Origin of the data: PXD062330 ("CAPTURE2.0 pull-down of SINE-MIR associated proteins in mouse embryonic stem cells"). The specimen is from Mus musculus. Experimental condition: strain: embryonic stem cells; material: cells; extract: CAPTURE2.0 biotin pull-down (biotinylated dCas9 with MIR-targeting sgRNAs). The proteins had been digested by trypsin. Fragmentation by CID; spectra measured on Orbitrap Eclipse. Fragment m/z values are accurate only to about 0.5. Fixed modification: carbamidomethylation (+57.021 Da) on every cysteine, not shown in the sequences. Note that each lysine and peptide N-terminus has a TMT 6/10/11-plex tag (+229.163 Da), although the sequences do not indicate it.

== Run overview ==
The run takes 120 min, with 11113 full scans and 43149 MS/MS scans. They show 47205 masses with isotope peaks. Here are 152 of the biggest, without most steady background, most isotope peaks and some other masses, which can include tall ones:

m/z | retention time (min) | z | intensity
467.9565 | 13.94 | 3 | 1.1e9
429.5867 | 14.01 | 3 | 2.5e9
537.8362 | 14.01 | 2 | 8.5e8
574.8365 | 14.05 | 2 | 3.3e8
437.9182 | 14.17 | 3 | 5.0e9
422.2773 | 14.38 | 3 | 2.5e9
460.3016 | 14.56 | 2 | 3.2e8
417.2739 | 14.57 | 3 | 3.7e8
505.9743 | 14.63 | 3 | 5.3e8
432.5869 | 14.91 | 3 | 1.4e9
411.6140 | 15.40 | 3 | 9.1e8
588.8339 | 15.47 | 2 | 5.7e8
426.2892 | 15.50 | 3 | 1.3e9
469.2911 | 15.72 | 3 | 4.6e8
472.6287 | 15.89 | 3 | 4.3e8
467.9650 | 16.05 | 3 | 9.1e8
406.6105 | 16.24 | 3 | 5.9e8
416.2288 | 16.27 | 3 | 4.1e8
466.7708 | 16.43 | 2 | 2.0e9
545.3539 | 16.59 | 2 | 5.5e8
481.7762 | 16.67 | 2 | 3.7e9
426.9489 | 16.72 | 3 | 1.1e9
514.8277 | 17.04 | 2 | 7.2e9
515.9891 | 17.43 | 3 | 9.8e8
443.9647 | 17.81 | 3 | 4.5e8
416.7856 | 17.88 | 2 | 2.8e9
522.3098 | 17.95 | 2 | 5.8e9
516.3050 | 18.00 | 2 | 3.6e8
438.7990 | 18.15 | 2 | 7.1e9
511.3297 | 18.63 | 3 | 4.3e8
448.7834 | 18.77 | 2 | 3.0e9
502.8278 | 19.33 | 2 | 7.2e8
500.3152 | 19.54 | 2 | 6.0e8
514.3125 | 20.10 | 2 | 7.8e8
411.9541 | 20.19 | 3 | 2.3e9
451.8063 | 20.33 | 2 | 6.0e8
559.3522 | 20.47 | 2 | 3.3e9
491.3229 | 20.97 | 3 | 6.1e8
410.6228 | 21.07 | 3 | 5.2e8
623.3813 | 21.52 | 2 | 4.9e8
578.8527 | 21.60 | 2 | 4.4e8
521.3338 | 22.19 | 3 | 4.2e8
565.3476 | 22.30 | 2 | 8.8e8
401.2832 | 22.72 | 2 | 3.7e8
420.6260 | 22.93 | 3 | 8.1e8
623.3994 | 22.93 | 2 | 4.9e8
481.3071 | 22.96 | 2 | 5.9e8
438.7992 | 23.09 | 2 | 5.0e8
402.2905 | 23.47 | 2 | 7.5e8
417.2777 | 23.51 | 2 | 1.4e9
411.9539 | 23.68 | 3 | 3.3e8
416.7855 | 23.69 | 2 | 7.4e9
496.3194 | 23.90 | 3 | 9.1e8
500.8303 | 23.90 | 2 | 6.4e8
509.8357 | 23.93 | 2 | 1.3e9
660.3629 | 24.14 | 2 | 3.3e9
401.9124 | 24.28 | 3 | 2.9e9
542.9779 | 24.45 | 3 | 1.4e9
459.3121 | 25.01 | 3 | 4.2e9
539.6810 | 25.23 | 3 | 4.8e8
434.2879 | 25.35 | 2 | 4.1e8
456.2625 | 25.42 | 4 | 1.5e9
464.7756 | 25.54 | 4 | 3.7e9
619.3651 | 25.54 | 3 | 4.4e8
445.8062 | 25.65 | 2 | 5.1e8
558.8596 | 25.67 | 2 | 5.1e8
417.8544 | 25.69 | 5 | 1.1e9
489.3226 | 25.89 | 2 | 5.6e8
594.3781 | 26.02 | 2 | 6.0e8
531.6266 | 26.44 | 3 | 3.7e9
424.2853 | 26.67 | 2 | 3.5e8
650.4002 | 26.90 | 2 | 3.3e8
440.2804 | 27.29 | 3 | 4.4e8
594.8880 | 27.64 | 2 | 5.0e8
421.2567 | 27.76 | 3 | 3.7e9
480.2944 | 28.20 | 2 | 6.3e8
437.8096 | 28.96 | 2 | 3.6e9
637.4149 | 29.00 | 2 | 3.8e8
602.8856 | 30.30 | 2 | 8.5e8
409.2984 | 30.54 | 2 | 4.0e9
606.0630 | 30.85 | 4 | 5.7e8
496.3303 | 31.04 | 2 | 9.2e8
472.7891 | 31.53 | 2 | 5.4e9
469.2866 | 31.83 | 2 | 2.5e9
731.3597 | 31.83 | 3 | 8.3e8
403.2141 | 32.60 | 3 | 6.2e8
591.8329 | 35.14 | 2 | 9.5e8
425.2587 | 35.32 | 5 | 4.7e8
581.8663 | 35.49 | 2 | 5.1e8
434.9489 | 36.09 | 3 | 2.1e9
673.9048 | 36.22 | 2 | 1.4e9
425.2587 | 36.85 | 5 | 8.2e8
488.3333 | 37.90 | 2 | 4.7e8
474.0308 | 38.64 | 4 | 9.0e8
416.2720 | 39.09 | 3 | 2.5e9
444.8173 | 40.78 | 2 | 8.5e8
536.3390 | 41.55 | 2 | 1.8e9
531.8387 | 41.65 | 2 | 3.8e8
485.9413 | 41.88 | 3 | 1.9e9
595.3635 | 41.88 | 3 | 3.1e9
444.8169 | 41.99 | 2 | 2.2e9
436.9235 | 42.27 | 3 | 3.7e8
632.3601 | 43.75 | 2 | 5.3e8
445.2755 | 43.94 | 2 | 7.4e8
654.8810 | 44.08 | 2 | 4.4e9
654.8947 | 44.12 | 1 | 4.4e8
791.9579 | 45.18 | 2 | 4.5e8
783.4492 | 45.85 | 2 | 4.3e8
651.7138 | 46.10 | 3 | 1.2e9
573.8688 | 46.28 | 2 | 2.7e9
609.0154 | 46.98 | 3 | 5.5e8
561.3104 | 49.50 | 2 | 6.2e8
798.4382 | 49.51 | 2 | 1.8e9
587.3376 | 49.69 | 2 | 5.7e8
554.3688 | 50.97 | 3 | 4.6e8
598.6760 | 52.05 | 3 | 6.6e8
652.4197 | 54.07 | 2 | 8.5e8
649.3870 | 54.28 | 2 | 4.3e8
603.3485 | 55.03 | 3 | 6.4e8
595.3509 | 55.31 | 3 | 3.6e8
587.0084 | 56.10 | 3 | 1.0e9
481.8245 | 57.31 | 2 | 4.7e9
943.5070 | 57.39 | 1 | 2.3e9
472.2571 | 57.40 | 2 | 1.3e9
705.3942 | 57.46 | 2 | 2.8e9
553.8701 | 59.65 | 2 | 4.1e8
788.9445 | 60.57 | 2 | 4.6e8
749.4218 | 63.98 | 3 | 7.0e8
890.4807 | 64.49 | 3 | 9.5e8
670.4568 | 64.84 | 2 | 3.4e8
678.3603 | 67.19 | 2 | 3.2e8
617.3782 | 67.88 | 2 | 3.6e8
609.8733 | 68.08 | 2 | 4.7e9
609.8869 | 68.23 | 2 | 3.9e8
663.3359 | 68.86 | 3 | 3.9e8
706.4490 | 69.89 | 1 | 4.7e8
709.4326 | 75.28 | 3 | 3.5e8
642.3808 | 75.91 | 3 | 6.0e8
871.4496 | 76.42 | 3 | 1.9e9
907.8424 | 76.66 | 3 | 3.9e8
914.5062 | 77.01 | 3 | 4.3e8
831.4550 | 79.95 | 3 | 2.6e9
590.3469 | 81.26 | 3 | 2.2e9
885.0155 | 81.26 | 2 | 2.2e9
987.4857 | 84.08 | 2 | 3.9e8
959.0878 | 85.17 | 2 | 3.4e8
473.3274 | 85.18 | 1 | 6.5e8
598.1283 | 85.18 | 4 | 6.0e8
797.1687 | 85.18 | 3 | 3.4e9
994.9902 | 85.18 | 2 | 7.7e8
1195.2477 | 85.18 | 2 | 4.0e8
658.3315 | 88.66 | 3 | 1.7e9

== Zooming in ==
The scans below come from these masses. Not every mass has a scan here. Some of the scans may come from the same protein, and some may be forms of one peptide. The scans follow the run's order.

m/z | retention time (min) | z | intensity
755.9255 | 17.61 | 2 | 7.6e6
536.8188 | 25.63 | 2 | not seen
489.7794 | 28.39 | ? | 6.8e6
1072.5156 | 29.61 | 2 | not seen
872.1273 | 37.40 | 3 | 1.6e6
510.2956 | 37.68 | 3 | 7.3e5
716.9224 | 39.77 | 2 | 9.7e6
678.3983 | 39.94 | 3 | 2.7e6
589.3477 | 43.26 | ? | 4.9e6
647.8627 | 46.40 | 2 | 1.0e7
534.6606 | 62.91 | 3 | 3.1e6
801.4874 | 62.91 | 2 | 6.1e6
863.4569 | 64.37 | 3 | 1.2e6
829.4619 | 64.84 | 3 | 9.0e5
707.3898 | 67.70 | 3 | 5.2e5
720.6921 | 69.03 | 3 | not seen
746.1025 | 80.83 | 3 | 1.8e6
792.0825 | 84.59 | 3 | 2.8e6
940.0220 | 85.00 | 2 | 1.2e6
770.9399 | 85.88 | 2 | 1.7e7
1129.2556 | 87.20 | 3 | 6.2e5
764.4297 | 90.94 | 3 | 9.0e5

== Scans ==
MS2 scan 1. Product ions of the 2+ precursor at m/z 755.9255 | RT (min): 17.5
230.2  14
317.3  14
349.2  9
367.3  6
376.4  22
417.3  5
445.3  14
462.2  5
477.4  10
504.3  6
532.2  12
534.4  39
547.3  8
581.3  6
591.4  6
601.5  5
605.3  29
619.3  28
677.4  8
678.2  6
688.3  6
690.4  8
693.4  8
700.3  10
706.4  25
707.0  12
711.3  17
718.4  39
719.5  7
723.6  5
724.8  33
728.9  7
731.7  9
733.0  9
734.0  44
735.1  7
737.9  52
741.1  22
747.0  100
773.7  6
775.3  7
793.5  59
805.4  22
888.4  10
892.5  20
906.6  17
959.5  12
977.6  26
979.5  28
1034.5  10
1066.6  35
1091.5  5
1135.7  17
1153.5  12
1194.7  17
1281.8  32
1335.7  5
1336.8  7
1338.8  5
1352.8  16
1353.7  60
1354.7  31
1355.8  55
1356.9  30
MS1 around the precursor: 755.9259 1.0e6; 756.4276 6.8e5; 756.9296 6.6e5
Marked peaks: 376.4 is y1; 477.4 is y2; 534.4 is y3; 605.3 is y4; 706.4 is y5; 793.5 is y6; 892.5 is y7; 979.5 is y8; 1066.6 is y9; 1194.7 is y10; 317.3 is b1; 445.3 is b2; 532.2 is b3; 619.3 is b4; 718.4 is b5; 805.4 is b6; 906.6 is b7; 977.6 is b8; 1034.5 is b9; 1135.7 is b10; 688.3 is y5-18; 775.3 is y6-18; 601.5 is b4-18; 888.4 is b7-18; 959.5 is b8-18; 417.3 is a2; 504.3 is a3; 591.4 is a4; 690.4 is a5; 747.0 is parent-18(2+); 719.5 is b5 13C
Suggested sequence: SQSSVSTAGTK [secure, 99%]
From: DNA topoisomerase 2-alpha (Top2a, Q01320)

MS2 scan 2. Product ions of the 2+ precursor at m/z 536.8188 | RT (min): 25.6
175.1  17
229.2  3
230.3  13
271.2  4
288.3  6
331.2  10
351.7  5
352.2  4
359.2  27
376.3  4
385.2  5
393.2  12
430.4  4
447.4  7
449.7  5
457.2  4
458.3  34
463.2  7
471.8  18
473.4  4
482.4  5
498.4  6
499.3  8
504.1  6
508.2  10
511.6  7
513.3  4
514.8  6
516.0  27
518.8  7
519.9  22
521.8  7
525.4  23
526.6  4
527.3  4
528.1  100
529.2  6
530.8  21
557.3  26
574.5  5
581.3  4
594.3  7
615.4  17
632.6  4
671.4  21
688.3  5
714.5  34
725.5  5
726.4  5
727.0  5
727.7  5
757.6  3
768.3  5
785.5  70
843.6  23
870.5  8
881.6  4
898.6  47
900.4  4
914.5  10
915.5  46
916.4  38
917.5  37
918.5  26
Marked peaks: 175.1 is y1; 288.3 is y2; 615.4 is y5; 714.5 is y6; 359.2 is b1; 458.3 is b2; 557.3 is b3; 671.4 is b4; 785.5 is b5; 898.6 is b6; 271.2 is y2-17; 385.2 is y3-17; 499.3 is y4-17; 768.3 is b5-17; 881.6 is b6-17; 331.2 is a1; 430.4 is a2; 528.1 is parent-18(2+)
Suggested sequence: EVVNNIR [secure, 98%]
From: DNA topoisomerase 2-alpha (Top2a, Q01320)

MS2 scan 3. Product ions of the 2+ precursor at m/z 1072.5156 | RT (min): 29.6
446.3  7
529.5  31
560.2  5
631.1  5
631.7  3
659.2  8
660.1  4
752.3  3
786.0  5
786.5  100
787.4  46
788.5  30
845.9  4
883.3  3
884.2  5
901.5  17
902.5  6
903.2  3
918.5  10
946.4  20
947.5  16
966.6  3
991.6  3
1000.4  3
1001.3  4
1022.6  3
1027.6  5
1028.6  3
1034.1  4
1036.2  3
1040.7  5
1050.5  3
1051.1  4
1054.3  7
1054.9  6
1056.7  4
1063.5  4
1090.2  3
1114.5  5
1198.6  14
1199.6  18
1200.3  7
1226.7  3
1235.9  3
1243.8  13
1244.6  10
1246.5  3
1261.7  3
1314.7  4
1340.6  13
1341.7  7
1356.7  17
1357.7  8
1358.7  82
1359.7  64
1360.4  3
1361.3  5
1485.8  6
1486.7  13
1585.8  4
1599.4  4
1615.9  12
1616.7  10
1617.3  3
Marked peaks: 529.5 is y5; 786.5 is y8; 901.5 is y9; 1198.6 is y12; 1356.7 is y14; 1485.8 is y15; 446.3 is b2; 560.2 is b3; 659.2 is b4; 946.4 is b7; 1114.5 is b9; 1243.8 is b10; 1358.7 is b11; 1486.7 is b13; 1615.9 is b14; 1226.7 is b10-17; 1340.6 is b11-18; 918.5 is a7; 1063.5 is parent-18(2+); 660.1 is b4 13C; 787.4 is y8 13C; 902.5 is y9 13C; 1244.6 is b10 13C; 1357.7 is y14 13C; 1359.7 is b11 13C; 1616.7 is b14 13C
Suggested sequence: SENVEGTPAEDGAEPGSLR [secure, 99%]
From: DNA topoisomerase 2-alpha (Top2a, Q01320)

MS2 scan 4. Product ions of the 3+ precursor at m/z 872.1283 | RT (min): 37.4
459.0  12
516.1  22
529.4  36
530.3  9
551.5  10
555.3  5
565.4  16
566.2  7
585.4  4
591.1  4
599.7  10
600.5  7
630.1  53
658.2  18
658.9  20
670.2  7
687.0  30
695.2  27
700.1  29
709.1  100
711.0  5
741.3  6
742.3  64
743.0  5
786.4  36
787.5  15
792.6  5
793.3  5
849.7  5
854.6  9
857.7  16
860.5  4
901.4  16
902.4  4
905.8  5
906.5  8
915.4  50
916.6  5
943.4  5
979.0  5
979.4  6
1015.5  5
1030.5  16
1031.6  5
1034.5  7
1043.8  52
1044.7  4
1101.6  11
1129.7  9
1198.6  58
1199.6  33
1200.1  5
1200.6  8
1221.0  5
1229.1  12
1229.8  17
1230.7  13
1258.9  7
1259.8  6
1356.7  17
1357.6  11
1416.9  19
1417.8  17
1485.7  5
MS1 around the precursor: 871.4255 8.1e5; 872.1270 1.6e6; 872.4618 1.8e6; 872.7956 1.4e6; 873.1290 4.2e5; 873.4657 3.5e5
Compared with scan 3, the neutral mass is about 470.35 Da heavier. Recurring here: that scan's y5, y8, y9, y12, y14 and y15. Shifted by that mass: that scan's b4 to 1129.7 (b6 here), b7 to 1416.9 (b9 here).
Marked peaks: 529.4 is y5; 658.2 is y6; 786.4 is y8; 901.4 is y9; 1101.6 is y11; 551.5 is y11(2+); 1198.6 is y12; 599.7 is y12(2+); 1356.7 is y14; 1485.7 is y15; 459.0 is b4(2+); 1129.7 is b6; 565.4 is b6(2+); 1258.9 is b7; 630.1 is b7(2+); 1416.9 is b9; 709.1 is b9(2+); 857.7 is b12(2+); 915.4 is b13(2+); 943.4 is b14(2+); 979.0 is b15(2+); 1043.8 is b16(2+); 1034.5 is b16-18(2+); 516.1 is y10(2+) or b5(2+); 1030.5 is y10 or b5; 530.3 is y5 13C; 902.4 is y9 13C; 1199.6 is y12 13C; 1259.8 is b7 13C; 1357.6 is y14 13C; 1417.8 is b9 13C
Suggested sequence: IKSENVEGTPAEDGAEPGSLR [secure, 99%]
From: DNA topoisomerase 2-alpha (Top2a, Q01320)

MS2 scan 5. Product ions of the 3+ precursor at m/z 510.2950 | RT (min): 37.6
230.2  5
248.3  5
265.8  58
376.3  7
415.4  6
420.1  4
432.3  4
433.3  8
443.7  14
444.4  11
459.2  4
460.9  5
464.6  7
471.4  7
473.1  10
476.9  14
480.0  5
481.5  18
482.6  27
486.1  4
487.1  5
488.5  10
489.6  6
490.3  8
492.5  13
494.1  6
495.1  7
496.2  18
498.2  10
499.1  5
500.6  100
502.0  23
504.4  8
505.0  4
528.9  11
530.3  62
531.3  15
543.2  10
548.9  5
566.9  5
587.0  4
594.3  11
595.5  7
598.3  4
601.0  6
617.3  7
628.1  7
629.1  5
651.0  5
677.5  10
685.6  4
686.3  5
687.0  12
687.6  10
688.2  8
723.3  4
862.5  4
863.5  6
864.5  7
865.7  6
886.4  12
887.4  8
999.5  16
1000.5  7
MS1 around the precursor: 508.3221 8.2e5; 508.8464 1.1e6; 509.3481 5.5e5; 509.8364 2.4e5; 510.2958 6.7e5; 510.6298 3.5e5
Marked peaks: 376.3 is y1; 433.3 is y2; 530.3 is y3; 265.8 is y3(2+); 528.9 is y8(2+); 473.1 is b2; 886.4 is b6; 443.7 is b6(2+); 999.5 is b7; 500.6 is b7(2+); 548.9 is b8(2+); 504.4 is parent-18(3+); 531.3 is y3 13C; 887.4 is b6 13C; 1000.5 is b7 13C
Suggested sequence: QDEQVGLPGK [secure, 98%]
From: DNA topoisomerase 2-alpha (Top2a, Q01320)

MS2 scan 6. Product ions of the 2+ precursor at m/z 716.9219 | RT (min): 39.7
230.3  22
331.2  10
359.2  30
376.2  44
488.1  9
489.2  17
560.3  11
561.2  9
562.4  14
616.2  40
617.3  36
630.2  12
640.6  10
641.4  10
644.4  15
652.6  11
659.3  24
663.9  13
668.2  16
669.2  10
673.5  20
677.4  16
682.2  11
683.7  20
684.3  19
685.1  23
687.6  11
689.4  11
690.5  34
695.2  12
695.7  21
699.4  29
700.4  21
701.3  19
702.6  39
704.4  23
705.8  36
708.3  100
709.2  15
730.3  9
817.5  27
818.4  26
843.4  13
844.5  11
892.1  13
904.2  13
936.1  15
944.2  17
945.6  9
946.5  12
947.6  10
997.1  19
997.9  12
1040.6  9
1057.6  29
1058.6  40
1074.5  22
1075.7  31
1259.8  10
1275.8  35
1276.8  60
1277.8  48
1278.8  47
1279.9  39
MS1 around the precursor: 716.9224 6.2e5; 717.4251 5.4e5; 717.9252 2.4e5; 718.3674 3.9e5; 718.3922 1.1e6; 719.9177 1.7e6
Marked peaks: 376.2 is y1; 489.2 is y2; 704.4 is y4; 817.5 is y5; 946.5 is y6; 1074.5 is y7; 359.2 is b1; 616.2 is b3; 843.4 is b5; 1040.6 is b7-17; 331.2 is a1; 1057.6 is b7 or y7-17; 708.3 is parent-18(2+)
Suggested sequence: EQELNTLK [secure, 98%]
From: DNA topoisomerase 2-alpha (Top2a, Q01320) (or a close relative)

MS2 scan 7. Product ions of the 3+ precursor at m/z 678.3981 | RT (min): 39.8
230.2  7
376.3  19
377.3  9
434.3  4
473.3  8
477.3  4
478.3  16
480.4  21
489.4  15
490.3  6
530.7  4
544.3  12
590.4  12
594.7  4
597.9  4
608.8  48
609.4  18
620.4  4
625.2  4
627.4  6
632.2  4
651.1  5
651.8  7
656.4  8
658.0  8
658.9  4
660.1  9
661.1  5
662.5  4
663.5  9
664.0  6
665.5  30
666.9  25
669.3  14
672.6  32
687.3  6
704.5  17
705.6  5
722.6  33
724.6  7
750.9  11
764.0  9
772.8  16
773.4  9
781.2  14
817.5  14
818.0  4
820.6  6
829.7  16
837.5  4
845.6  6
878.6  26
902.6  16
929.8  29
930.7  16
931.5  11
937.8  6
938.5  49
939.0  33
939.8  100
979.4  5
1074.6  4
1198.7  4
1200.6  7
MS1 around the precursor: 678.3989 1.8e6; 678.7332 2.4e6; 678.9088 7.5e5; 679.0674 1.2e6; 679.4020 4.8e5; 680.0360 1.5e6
Compared with scan 6, the neutral mass is about 600.34 Da heavier. The peaks in common include that scan's y1, y2, y4, y5 and y7.
Marked peaks: 376.3 is y1; 489.4 is y2; 590.4 is y3; 704.5 is y4; 817.5 is y5; 1074.6 is y7; 781.2 is y9(2+); 845.6 is y10(2+); 473.3 is b2; 480.4 is b4(2+); 544.3 is b5(2+); 608.8 is b6(2+); 665.5 is b7(2+); 722.6 is b8(2+); 773.4 is b9(2+); 829.7 is b10(2+); 1198.7 is b6-18; 656.4 is b7-18(2+); 764.0 is b9-18(2+); 820.6 is b10-18(2+); 672.6 is parent-18(3+); 490.3 is y2 13C; 705.6 is y4 13C
Suggested sequence: NEKEQELNTLK [secure, 99%]
From: DNA topoisomerase 2-alpha (Top2a, Q01320)

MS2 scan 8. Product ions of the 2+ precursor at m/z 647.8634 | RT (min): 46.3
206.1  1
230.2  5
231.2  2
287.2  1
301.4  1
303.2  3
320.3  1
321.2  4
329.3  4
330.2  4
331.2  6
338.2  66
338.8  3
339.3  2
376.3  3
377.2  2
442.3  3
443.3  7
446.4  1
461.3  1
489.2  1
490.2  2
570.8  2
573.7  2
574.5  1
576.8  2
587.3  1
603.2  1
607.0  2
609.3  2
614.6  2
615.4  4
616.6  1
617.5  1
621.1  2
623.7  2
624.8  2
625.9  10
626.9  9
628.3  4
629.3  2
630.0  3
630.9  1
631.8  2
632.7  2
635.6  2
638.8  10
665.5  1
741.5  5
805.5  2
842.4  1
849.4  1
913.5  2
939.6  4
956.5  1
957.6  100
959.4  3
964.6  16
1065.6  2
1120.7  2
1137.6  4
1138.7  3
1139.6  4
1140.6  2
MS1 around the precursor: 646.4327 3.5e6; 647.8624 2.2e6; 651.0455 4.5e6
Marked peaks: 338.2 is y2; 964.6 is y8; 331.2 is b1; 628.3 is b4; 741.5 is b5; 957.6 is b7; 1120.7 is b8; 321.2 is y2-17; 939.6 is b7-18; 303.2 is a1; 638.8 is parent-18(2+)
Suggested sequence: TPSLITDYR [secure, 98%]
From: DNA topoisomerase 2-alpha (Top2a, Q01320)

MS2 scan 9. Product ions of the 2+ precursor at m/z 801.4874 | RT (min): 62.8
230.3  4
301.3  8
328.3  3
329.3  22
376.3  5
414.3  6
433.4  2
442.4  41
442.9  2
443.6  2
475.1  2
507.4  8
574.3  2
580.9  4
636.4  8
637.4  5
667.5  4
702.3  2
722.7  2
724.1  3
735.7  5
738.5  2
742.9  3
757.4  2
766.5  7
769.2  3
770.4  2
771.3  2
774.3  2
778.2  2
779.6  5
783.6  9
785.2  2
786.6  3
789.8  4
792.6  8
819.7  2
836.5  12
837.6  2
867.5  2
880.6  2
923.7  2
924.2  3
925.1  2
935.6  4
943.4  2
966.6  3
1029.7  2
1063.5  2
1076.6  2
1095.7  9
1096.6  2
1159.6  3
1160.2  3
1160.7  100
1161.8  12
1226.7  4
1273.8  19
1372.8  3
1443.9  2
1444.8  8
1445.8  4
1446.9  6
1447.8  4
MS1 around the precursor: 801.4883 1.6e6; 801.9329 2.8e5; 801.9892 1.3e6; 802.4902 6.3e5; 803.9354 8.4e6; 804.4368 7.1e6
Marked peaks: 376.3 is y1; 507.4 is y2; 636.4 is y3; 836.5 is y5; 935.6 is y6; 1063.5 is y7; 1160.7 is y8; 580.9 is y8(2+); 1273.8 is y9; 329.3 is b1; 442.4 is b2; 667.5 is b4; 766.5 is b5; 867.5 is b6; 966.6 is b7; 1095.7 is b8; 1226.7 is b9; 301.3 is a1; 414.3 is a2; 792.6 is parent-18(2+); 837.6 is y5 13C; 1096.6 is b8 13C; 1161.8 is y8 13C
Suggested sequence: VIPQVTVEMK [secure, 99%]
From: DNA topoisomerase 2-alpha (Top2a, Q01320)

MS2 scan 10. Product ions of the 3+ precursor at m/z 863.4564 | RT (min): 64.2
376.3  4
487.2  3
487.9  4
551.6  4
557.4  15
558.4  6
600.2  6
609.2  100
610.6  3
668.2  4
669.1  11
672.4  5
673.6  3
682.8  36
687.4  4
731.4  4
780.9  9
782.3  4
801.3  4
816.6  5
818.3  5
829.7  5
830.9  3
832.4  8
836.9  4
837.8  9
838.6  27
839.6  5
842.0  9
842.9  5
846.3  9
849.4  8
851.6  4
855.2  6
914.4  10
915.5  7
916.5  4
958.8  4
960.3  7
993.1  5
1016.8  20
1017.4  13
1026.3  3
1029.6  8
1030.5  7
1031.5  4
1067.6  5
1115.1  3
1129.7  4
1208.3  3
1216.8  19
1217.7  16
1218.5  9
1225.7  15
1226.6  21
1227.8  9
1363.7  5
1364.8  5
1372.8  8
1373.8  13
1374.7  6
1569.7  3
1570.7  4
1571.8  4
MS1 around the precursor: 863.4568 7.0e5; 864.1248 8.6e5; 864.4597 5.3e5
Marked peaks: 557.4 is y5; 672.4 is y6; 801.3 is y7; 914.4 is y8; 1029.6 is y9; 1225.7 is y11; 1372.8 is y12; 1216.8 is b7; 609.2 is b7(2+); 1363.7 is b8; 682.8 is b8(2+); 780.9 is b10(2+); 837.8 is b11(2+); 1016.8 is b14(2+); 816.6 is a4; 558.4 is y5 13C; 915.5 is y8 13C; 1217.7 is b7 13C; 1364.8 is b8 13C
Suggested sequence: AKGEEQDFPVDLEDTIAPR [secure, 99%]
From: DNA topoisomerase 2-alpha (Top2a, Q01320)

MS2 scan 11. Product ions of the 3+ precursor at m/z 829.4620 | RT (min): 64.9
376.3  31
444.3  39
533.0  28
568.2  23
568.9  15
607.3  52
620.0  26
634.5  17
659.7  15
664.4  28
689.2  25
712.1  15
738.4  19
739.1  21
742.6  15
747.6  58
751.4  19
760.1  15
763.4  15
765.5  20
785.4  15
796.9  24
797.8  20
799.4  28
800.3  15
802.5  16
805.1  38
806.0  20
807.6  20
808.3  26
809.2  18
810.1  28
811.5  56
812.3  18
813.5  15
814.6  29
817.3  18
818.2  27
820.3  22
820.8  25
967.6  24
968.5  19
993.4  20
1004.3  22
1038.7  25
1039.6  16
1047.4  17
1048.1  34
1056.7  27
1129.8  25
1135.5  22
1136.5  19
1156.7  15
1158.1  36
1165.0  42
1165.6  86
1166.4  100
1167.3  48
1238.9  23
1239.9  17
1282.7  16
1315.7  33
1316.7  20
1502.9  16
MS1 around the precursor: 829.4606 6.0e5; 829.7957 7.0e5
Marked peaks: 376.3 is y1; 820.8 is y3; 967.6 is y4; 1038.7 is y5; 1238.9 is y7; 620.0 is y7(2+); 712.1 is y9(2+); 747.6 is y10(2+); 805.1 is y11(2+); 1004.3 is y15(2+); 1048.1 is y16(2+); 634.5 is b4; 763.4 is b5; 993.4 is b7; 533.0 is b8(2+); 1135.5 is b9; 568.2 is b9(2+); 802.5 is y3-18; 751.4 is b13-18(2+); 1039.6 is y5 13C; 1136.5 is b9 13C; 1239.9 is y7 13C
Suggested sequence: YSGPEDDAAISLAFSKK [secure, 99%]
From: DNA topoisomerase 2-alpha (Top2a, Q01320)

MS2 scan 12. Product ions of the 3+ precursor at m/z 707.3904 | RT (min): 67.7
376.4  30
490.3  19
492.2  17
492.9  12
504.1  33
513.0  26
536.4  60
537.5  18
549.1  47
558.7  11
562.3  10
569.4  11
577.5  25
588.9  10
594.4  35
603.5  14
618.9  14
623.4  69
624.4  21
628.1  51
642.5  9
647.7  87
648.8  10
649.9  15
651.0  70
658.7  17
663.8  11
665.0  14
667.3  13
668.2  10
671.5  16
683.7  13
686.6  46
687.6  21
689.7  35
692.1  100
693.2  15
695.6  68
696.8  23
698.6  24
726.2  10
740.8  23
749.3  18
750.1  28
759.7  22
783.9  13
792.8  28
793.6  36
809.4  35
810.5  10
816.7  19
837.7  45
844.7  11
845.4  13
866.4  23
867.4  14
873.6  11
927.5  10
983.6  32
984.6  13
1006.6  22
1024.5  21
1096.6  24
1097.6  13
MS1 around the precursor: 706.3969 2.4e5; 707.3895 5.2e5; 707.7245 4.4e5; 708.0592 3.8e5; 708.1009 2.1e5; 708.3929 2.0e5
Marked peaks: 376.4 is y1; 536.4 is y2; 623.4 is y3; 809.4 is y4; 866.4 is y5; 1024.5 is y7; 513.0 is y7(2+); 569.4 is y8(2+); 983.6 is b8; 1096.6 is b9; 549.1 is b9(2+); 577.5 is b10(2+); 628.1 is b11(2+); 1006.6 is y7-18; 647.7 is b12-18(2+); 624.4 is y3 13C; 810.5 is y4 13C; 867.4 is y5 13C; 984.6 is b8 13C; 1097.6 is b9 13C
Suggested sequence: VLINGAEGIGTGWSCK [secure, 99%]
From: DNA topoisomerase 2-alpha (Top2a, Q01320)

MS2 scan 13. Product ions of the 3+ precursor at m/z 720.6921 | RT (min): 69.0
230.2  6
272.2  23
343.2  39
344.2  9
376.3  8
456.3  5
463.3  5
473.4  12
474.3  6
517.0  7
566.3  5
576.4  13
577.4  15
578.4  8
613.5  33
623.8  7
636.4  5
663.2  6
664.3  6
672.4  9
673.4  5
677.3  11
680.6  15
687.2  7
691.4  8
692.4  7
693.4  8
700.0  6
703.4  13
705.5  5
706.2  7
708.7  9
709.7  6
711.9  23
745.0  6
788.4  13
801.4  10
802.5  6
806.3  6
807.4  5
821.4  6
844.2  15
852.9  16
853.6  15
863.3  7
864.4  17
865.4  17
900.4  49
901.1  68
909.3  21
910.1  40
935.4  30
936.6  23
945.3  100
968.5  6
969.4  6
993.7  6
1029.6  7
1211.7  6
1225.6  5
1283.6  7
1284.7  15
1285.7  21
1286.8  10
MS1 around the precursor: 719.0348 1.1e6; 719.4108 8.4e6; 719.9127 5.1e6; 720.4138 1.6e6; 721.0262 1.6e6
Against scan 10, the neutral mass is about 428.29 Da lighter. The peaks in common include scan 10's y6, y7, y9 and y11. Shifted by that mass, divided by the ion's charge: that scan's b7 to 788.4 (b5 here), b8 to 935.4 (b6 here), b10(2+) to 566.3 (b8(2+) here), b11(2+) to 623.8 (b9(2+) here).
Marked peaks: 272.2 is y2; 343.2 is y3; 456.3 is y4; 672.4 is y6; 801.4 is y7; 1029.6 is y9; 1225.6 is y11; 613.5 is y11(2+); 687.2 is y12(2+); 788.4 is b5; 935.4 is b6; 566.3 is b8(2+); 623.8 is b9(2+); 680.6 is b10(2+); 852.9 is b13(2+); 909.3 is b14(2+); 945.3 is b15(2+); 993.7 is b16(2+); 844.2 is b13-18(2+); 900.4 is b14-18(2+)
Suggested sequence: GEEQDFPVDLEDTIAPR [secure, 99%]
From: DNA topoisomerase 2-alpha (Top2a, Q01320)

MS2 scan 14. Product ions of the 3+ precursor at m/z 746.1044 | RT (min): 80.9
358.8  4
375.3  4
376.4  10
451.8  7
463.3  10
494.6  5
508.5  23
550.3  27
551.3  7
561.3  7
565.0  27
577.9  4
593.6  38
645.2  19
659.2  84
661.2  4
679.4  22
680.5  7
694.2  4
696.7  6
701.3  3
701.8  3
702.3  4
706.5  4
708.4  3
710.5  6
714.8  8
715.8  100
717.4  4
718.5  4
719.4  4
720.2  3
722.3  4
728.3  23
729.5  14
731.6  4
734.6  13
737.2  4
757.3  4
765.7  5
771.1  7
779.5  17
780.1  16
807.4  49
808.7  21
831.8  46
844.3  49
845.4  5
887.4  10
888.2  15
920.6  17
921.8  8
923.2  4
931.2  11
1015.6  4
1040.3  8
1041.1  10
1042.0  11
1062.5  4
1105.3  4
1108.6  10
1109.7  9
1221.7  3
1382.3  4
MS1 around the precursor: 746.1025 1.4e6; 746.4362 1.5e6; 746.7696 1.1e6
Marked peaks: 376.4 is y1; 463.3 is y2; 550.3 is y3; 679.4 is y4; 807.4 is y6; 920.6 is y7; 1108.6 is y9; 1221.7 is y10; 358.8 is b2(2+); 1015.6 is b4; 508.5 is b4(2+); 565.0 is b5(2+); 593.6 is b6(2+); 659.2 is b7(2+); 715.8 is b8(2+); 779.5 is b10(2+); 844.3 is b11(2+); 887.4 is b12(2+); 931.2 is b13(2+); 706.5 is b8-18(2+); 551.3 is y3 13C; 680.5 is y4 13C; 921.8 is y7 13C
Suggested sequence: KEWLLGMLGAESSK [secure, 99%]
From: DNA topoisomerase 2-alpha (Top2a, Q01320)

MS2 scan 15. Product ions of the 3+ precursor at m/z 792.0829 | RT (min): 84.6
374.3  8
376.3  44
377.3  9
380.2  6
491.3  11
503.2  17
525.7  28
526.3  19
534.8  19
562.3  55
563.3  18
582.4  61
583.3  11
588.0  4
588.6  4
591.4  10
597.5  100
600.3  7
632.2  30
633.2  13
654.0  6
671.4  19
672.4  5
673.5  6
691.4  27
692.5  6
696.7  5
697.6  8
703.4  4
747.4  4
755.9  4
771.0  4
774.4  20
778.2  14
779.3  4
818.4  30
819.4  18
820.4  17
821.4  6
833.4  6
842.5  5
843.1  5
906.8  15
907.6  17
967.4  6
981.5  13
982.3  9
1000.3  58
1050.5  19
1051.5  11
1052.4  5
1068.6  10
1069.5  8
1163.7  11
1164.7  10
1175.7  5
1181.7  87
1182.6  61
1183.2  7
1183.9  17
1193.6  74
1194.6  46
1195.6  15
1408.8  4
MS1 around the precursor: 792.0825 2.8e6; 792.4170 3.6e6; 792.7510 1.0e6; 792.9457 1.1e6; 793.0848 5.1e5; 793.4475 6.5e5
Marked peaks: 376.3 is y1; 562.3 is y2; 691.4 is y3; 820.4 is y4; 967.4 is y5; 1193.6 is y7; 597.5 is y7(2+); 654.0 is y8(2+); 697.6 is y9(2+); 600.3 is b3; 671.4 is b4; 818.4 is b5; 981.5 is b6; 491.3 is b6(2+); 1068.6 is b7; 534.8 is b7(2+); 1181.7 is b8; 591.4 is b8(2+); 778.2 is b11(2+); 842.5 is b12(2+); 906.8 is b13(2+); 1000.3 is b14(2+); 1175.7 is y7-18; 1050.5 is b7-18; 525.7 is b7-18(2+); 1163.7 is b8-18; 833.4 is b12-18(2+); 582.4 is b3-18 or b8-18(2+); 377.3 is y1 13C; 563.3 is y2 13C; 672.4 is b4 13C; 692.5 is y3 13C; 819.4 is b5 13C; 821.4 is y4 13C; 982.3 is b6 13C; 1051.5 is b7-18 13C; 1069.5 is b7 13C; 1164.7 is b8-18 13C; 1182.6 is b8 13C; 1194.6 is y7 13C
Suggested sequence: QEIAFYSLPEFEEWK [secure, 99%]
From: DNA topoisomerase 2-alpha (Top2a, Q01320)

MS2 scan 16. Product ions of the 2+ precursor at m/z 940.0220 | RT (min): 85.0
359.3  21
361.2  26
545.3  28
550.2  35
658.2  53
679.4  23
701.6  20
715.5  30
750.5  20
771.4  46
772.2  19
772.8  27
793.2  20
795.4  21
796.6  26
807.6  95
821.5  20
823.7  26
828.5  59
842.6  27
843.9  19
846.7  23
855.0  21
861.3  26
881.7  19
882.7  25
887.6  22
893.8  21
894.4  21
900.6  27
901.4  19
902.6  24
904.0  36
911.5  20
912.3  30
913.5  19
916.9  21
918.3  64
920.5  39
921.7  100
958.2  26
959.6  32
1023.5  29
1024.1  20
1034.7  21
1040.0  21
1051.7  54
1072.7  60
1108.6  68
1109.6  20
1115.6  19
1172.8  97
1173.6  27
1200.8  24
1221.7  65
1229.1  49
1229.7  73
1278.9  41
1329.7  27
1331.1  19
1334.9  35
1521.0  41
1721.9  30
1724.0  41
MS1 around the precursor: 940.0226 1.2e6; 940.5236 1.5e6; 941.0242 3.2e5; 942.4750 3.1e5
Relative to scan 14, the neutral mass is about 357.26 Da lighter. Shared peaks include scan 14's y3, y4, y6, y7, y9 and y10. Shifted by that mass: that scan's b4 to 658.2 (b3 here).
Marked peaks: 550.2 is y3; 679.4 is y4; 750.5 is y5; 807.6 is y6; 920.5 is y7; 1051.7 is y8; 1108.6 is y9; 1221.7 is y10; 1334.9 is y11; 1521.0 is y12; 359.3 is b1; 545.3 is b2; 658.2 is b3; 771.4 is b4; 828.5 is b5; 959.6 is b6; 1072.7 is b7; 1200.8 is b9; 1329.7 is b10; 902.6 is y7-18; 1109.6 is y9 13C
Suggested sequence: EWLLGMLGAESSK [secure, 99%]
From: DNA topoisomerase 2-alpha (Top2a, Q01320)

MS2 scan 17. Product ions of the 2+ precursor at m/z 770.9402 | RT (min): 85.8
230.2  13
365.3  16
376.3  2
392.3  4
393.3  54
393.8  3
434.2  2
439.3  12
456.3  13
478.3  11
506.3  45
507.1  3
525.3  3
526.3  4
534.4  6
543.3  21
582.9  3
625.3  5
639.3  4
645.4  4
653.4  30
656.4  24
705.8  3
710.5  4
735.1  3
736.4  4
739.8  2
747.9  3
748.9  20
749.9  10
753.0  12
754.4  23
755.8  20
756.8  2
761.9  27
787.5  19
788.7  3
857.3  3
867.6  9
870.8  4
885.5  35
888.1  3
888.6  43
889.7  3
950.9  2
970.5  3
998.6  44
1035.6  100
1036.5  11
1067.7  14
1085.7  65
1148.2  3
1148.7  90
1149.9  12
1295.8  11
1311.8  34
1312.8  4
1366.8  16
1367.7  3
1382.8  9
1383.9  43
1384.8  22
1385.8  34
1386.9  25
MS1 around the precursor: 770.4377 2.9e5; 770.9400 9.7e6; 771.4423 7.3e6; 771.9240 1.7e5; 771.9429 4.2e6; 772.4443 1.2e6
Marked peaks: 456.3 is y4; 543.3 is y5; 656.4 is y6; 787.5 is y7; 888.6 is y8; 1035.6 is y9; 1148.7 is y10; 393.3 is b1; 506.3 is b2; 653.4 is b3; 754.4 is b4; 885.5 is b5; 998.6 is b6; 1085.7 is b7; 1295.8 is b9; 1366.8 is b10; 439.3 is y4-17; 525.3 is y5-18; 526.3 is y5-17; 639.3 is y6-17; 736.4 is b4-18; 867.6 is b5-18; 1067.7 is b7-18; 365.3 is a1; 478.3 is a2; 625.3 is a3; 970.5 is a6; 761.9 is parent-18(2+); 507.1 is b2 13C; 889.7 is y8 13C; 1036.5 is y9 13C; 1367.7 is b10 13C
Suggested sequence: YIFTMLSPLAR [secure, 99%]
From: DNA topoisomerase 2-alpha (Top2a, Q01320)

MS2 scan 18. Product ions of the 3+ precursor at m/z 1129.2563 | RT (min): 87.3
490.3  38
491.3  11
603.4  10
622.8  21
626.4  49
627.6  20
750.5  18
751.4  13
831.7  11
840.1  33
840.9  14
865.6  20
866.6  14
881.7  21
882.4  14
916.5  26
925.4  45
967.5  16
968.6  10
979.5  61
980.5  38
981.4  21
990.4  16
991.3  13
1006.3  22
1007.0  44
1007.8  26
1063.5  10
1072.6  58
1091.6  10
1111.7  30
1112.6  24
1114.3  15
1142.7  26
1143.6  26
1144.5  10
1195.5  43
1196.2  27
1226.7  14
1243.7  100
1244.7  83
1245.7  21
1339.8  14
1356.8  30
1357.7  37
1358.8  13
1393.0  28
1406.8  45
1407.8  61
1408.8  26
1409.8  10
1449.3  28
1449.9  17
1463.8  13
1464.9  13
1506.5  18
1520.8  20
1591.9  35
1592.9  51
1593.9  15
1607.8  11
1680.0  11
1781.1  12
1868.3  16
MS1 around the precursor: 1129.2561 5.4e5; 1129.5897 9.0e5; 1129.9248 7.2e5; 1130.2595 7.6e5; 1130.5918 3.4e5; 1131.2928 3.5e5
Marked peaks: 490.3 is y2; 603.4 is y3; 750.5 is y4; 865.6 is y5; 979.5 is y6; 1142.7 is y7; 1356.8 is y9; 990.4 is y15(2+); 626.4 is b4; 967.5 is b7; 1406.8 is b10; 1463.8 is b11; 1591.9 is b12; 840.1 is b13(2+); 1226.7 is y8-17; 1339.8 is y9-17; 1195.5 is b19-18(2+); 1243.7 is y8 or b9; 491.3 is y2 13C; 627.6 is b4 13C; 866.6 is y5 13C; 968.6 is b7 13C; 980.5 is y6 13C; 1464.9 is b11 13C
Suggested sequence: LLGLPEDYLYGQSTSYLTYNDFINK [secure, 99%]
From: DNA topoisomerase 2-alpha (Top2a, Q01320)

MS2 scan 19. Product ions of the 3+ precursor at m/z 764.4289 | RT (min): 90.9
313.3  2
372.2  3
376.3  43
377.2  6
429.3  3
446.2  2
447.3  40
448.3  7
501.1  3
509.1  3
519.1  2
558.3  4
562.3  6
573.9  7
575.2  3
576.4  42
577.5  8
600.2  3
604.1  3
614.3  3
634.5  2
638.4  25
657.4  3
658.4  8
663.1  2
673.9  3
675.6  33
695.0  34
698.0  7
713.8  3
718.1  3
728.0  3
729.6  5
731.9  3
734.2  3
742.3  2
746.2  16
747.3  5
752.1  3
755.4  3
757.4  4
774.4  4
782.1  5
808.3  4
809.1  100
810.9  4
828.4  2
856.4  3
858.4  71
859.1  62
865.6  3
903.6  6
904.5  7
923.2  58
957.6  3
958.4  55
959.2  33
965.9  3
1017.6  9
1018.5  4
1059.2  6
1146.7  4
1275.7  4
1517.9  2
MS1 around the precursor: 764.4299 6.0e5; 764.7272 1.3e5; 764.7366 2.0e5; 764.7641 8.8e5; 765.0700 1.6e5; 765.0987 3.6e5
Marked peaks: 376.3 is y1; 447.3 is y2; 576.4 is y3; 675.6 is y4; 903.6 is y6; 757.4 is b5; 904.5 is b6; 1017.6 is b7; 1146.7 is b8; 1275.7 is b9; 695.0 is b10(2+); 1517.9 is b11; 809.1 is b12(2+); 858.4 is b13(2+); 923.2 is b14(2+); 958.4 is b15(2+); 429.3 is y2-18; 558.3 is y3-18; 657.4 is y4-18; 446.2 is a2; 377.2 is y1 13C; 448.3 is y2 13C; 577.5 is y3 13C; 1018.5 is b7 13C
Suggested sequence: EDLAVFIEELEVVEAK [secure, 99%]
From: DNA topoisomerase 2-alpha (Top2a, Q01320)

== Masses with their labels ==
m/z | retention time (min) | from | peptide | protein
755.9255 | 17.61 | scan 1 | SQSSVSTAGTK | Top2a
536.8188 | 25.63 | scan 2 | EVVNNIR | Top2a
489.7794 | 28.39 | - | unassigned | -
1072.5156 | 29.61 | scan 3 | SENVEGTPAEDGAEPGSLR | Top2a
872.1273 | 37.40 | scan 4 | IKSENVEGTPAEDGAEPGSLR | Top2a
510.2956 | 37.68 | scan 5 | QDEQVGLPGK | Top2a
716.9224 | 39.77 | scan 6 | EQELNTLK | Top2a (or a close relative)
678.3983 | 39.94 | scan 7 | NEKEQELNTLK | Top2a
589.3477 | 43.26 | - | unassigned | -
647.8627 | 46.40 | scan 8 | TPSLITDYR | Top2a
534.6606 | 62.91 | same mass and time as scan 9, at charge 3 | VIPQVTVEMK | Top2a
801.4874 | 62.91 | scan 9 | VIPQVTVEMK | Top2a
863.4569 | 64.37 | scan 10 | AKGEEQDFPVDLEDTIAPR | Top2a
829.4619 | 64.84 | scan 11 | YSGPEDDAAISLAFSKK | Top2a
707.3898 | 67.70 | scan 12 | VLINGAEGIGTGWSCK | Top2a
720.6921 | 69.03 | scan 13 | GEEQDFPVDLEDTIAPR | Top2a
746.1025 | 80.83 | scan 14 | KEWLLGMLGAESSK | Top2a
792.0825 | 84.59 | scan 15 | QEIAFYSLPEFEEWK | Top2a
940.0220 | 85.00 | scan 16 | EWLLGMLGAESSK | Top2a
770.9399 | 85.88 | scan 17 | YIFTMLSPLAR | Top2a
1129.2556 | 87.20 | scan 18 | LLGLPEDYLYGQSTSYLTYNDFINK | Top2a
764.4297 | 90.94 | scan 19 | EDLAVFIEELEVVEAK | Top2a

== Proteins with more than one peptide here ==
- Scans 1, 2, 3, 4, 5, 6, 7, 8, 9, 10, 11, 12, 13, 14, 15, 16, 17, 18 and 19: 19 peptides of DNA topoisomerase 2-alpha (Top2a, Q01320). These scans cover residues 584-598, 639-655, 676-700, 804-814, 847-862, 870-876, 949-957, 1033-1046, 1146-1156, 1166-1181, 1184-1193, 1217-1226, 1237-1257, 1419-1429 and 1487-1505 of its 1528 residues. 1 of the peptides could also come from a close relative.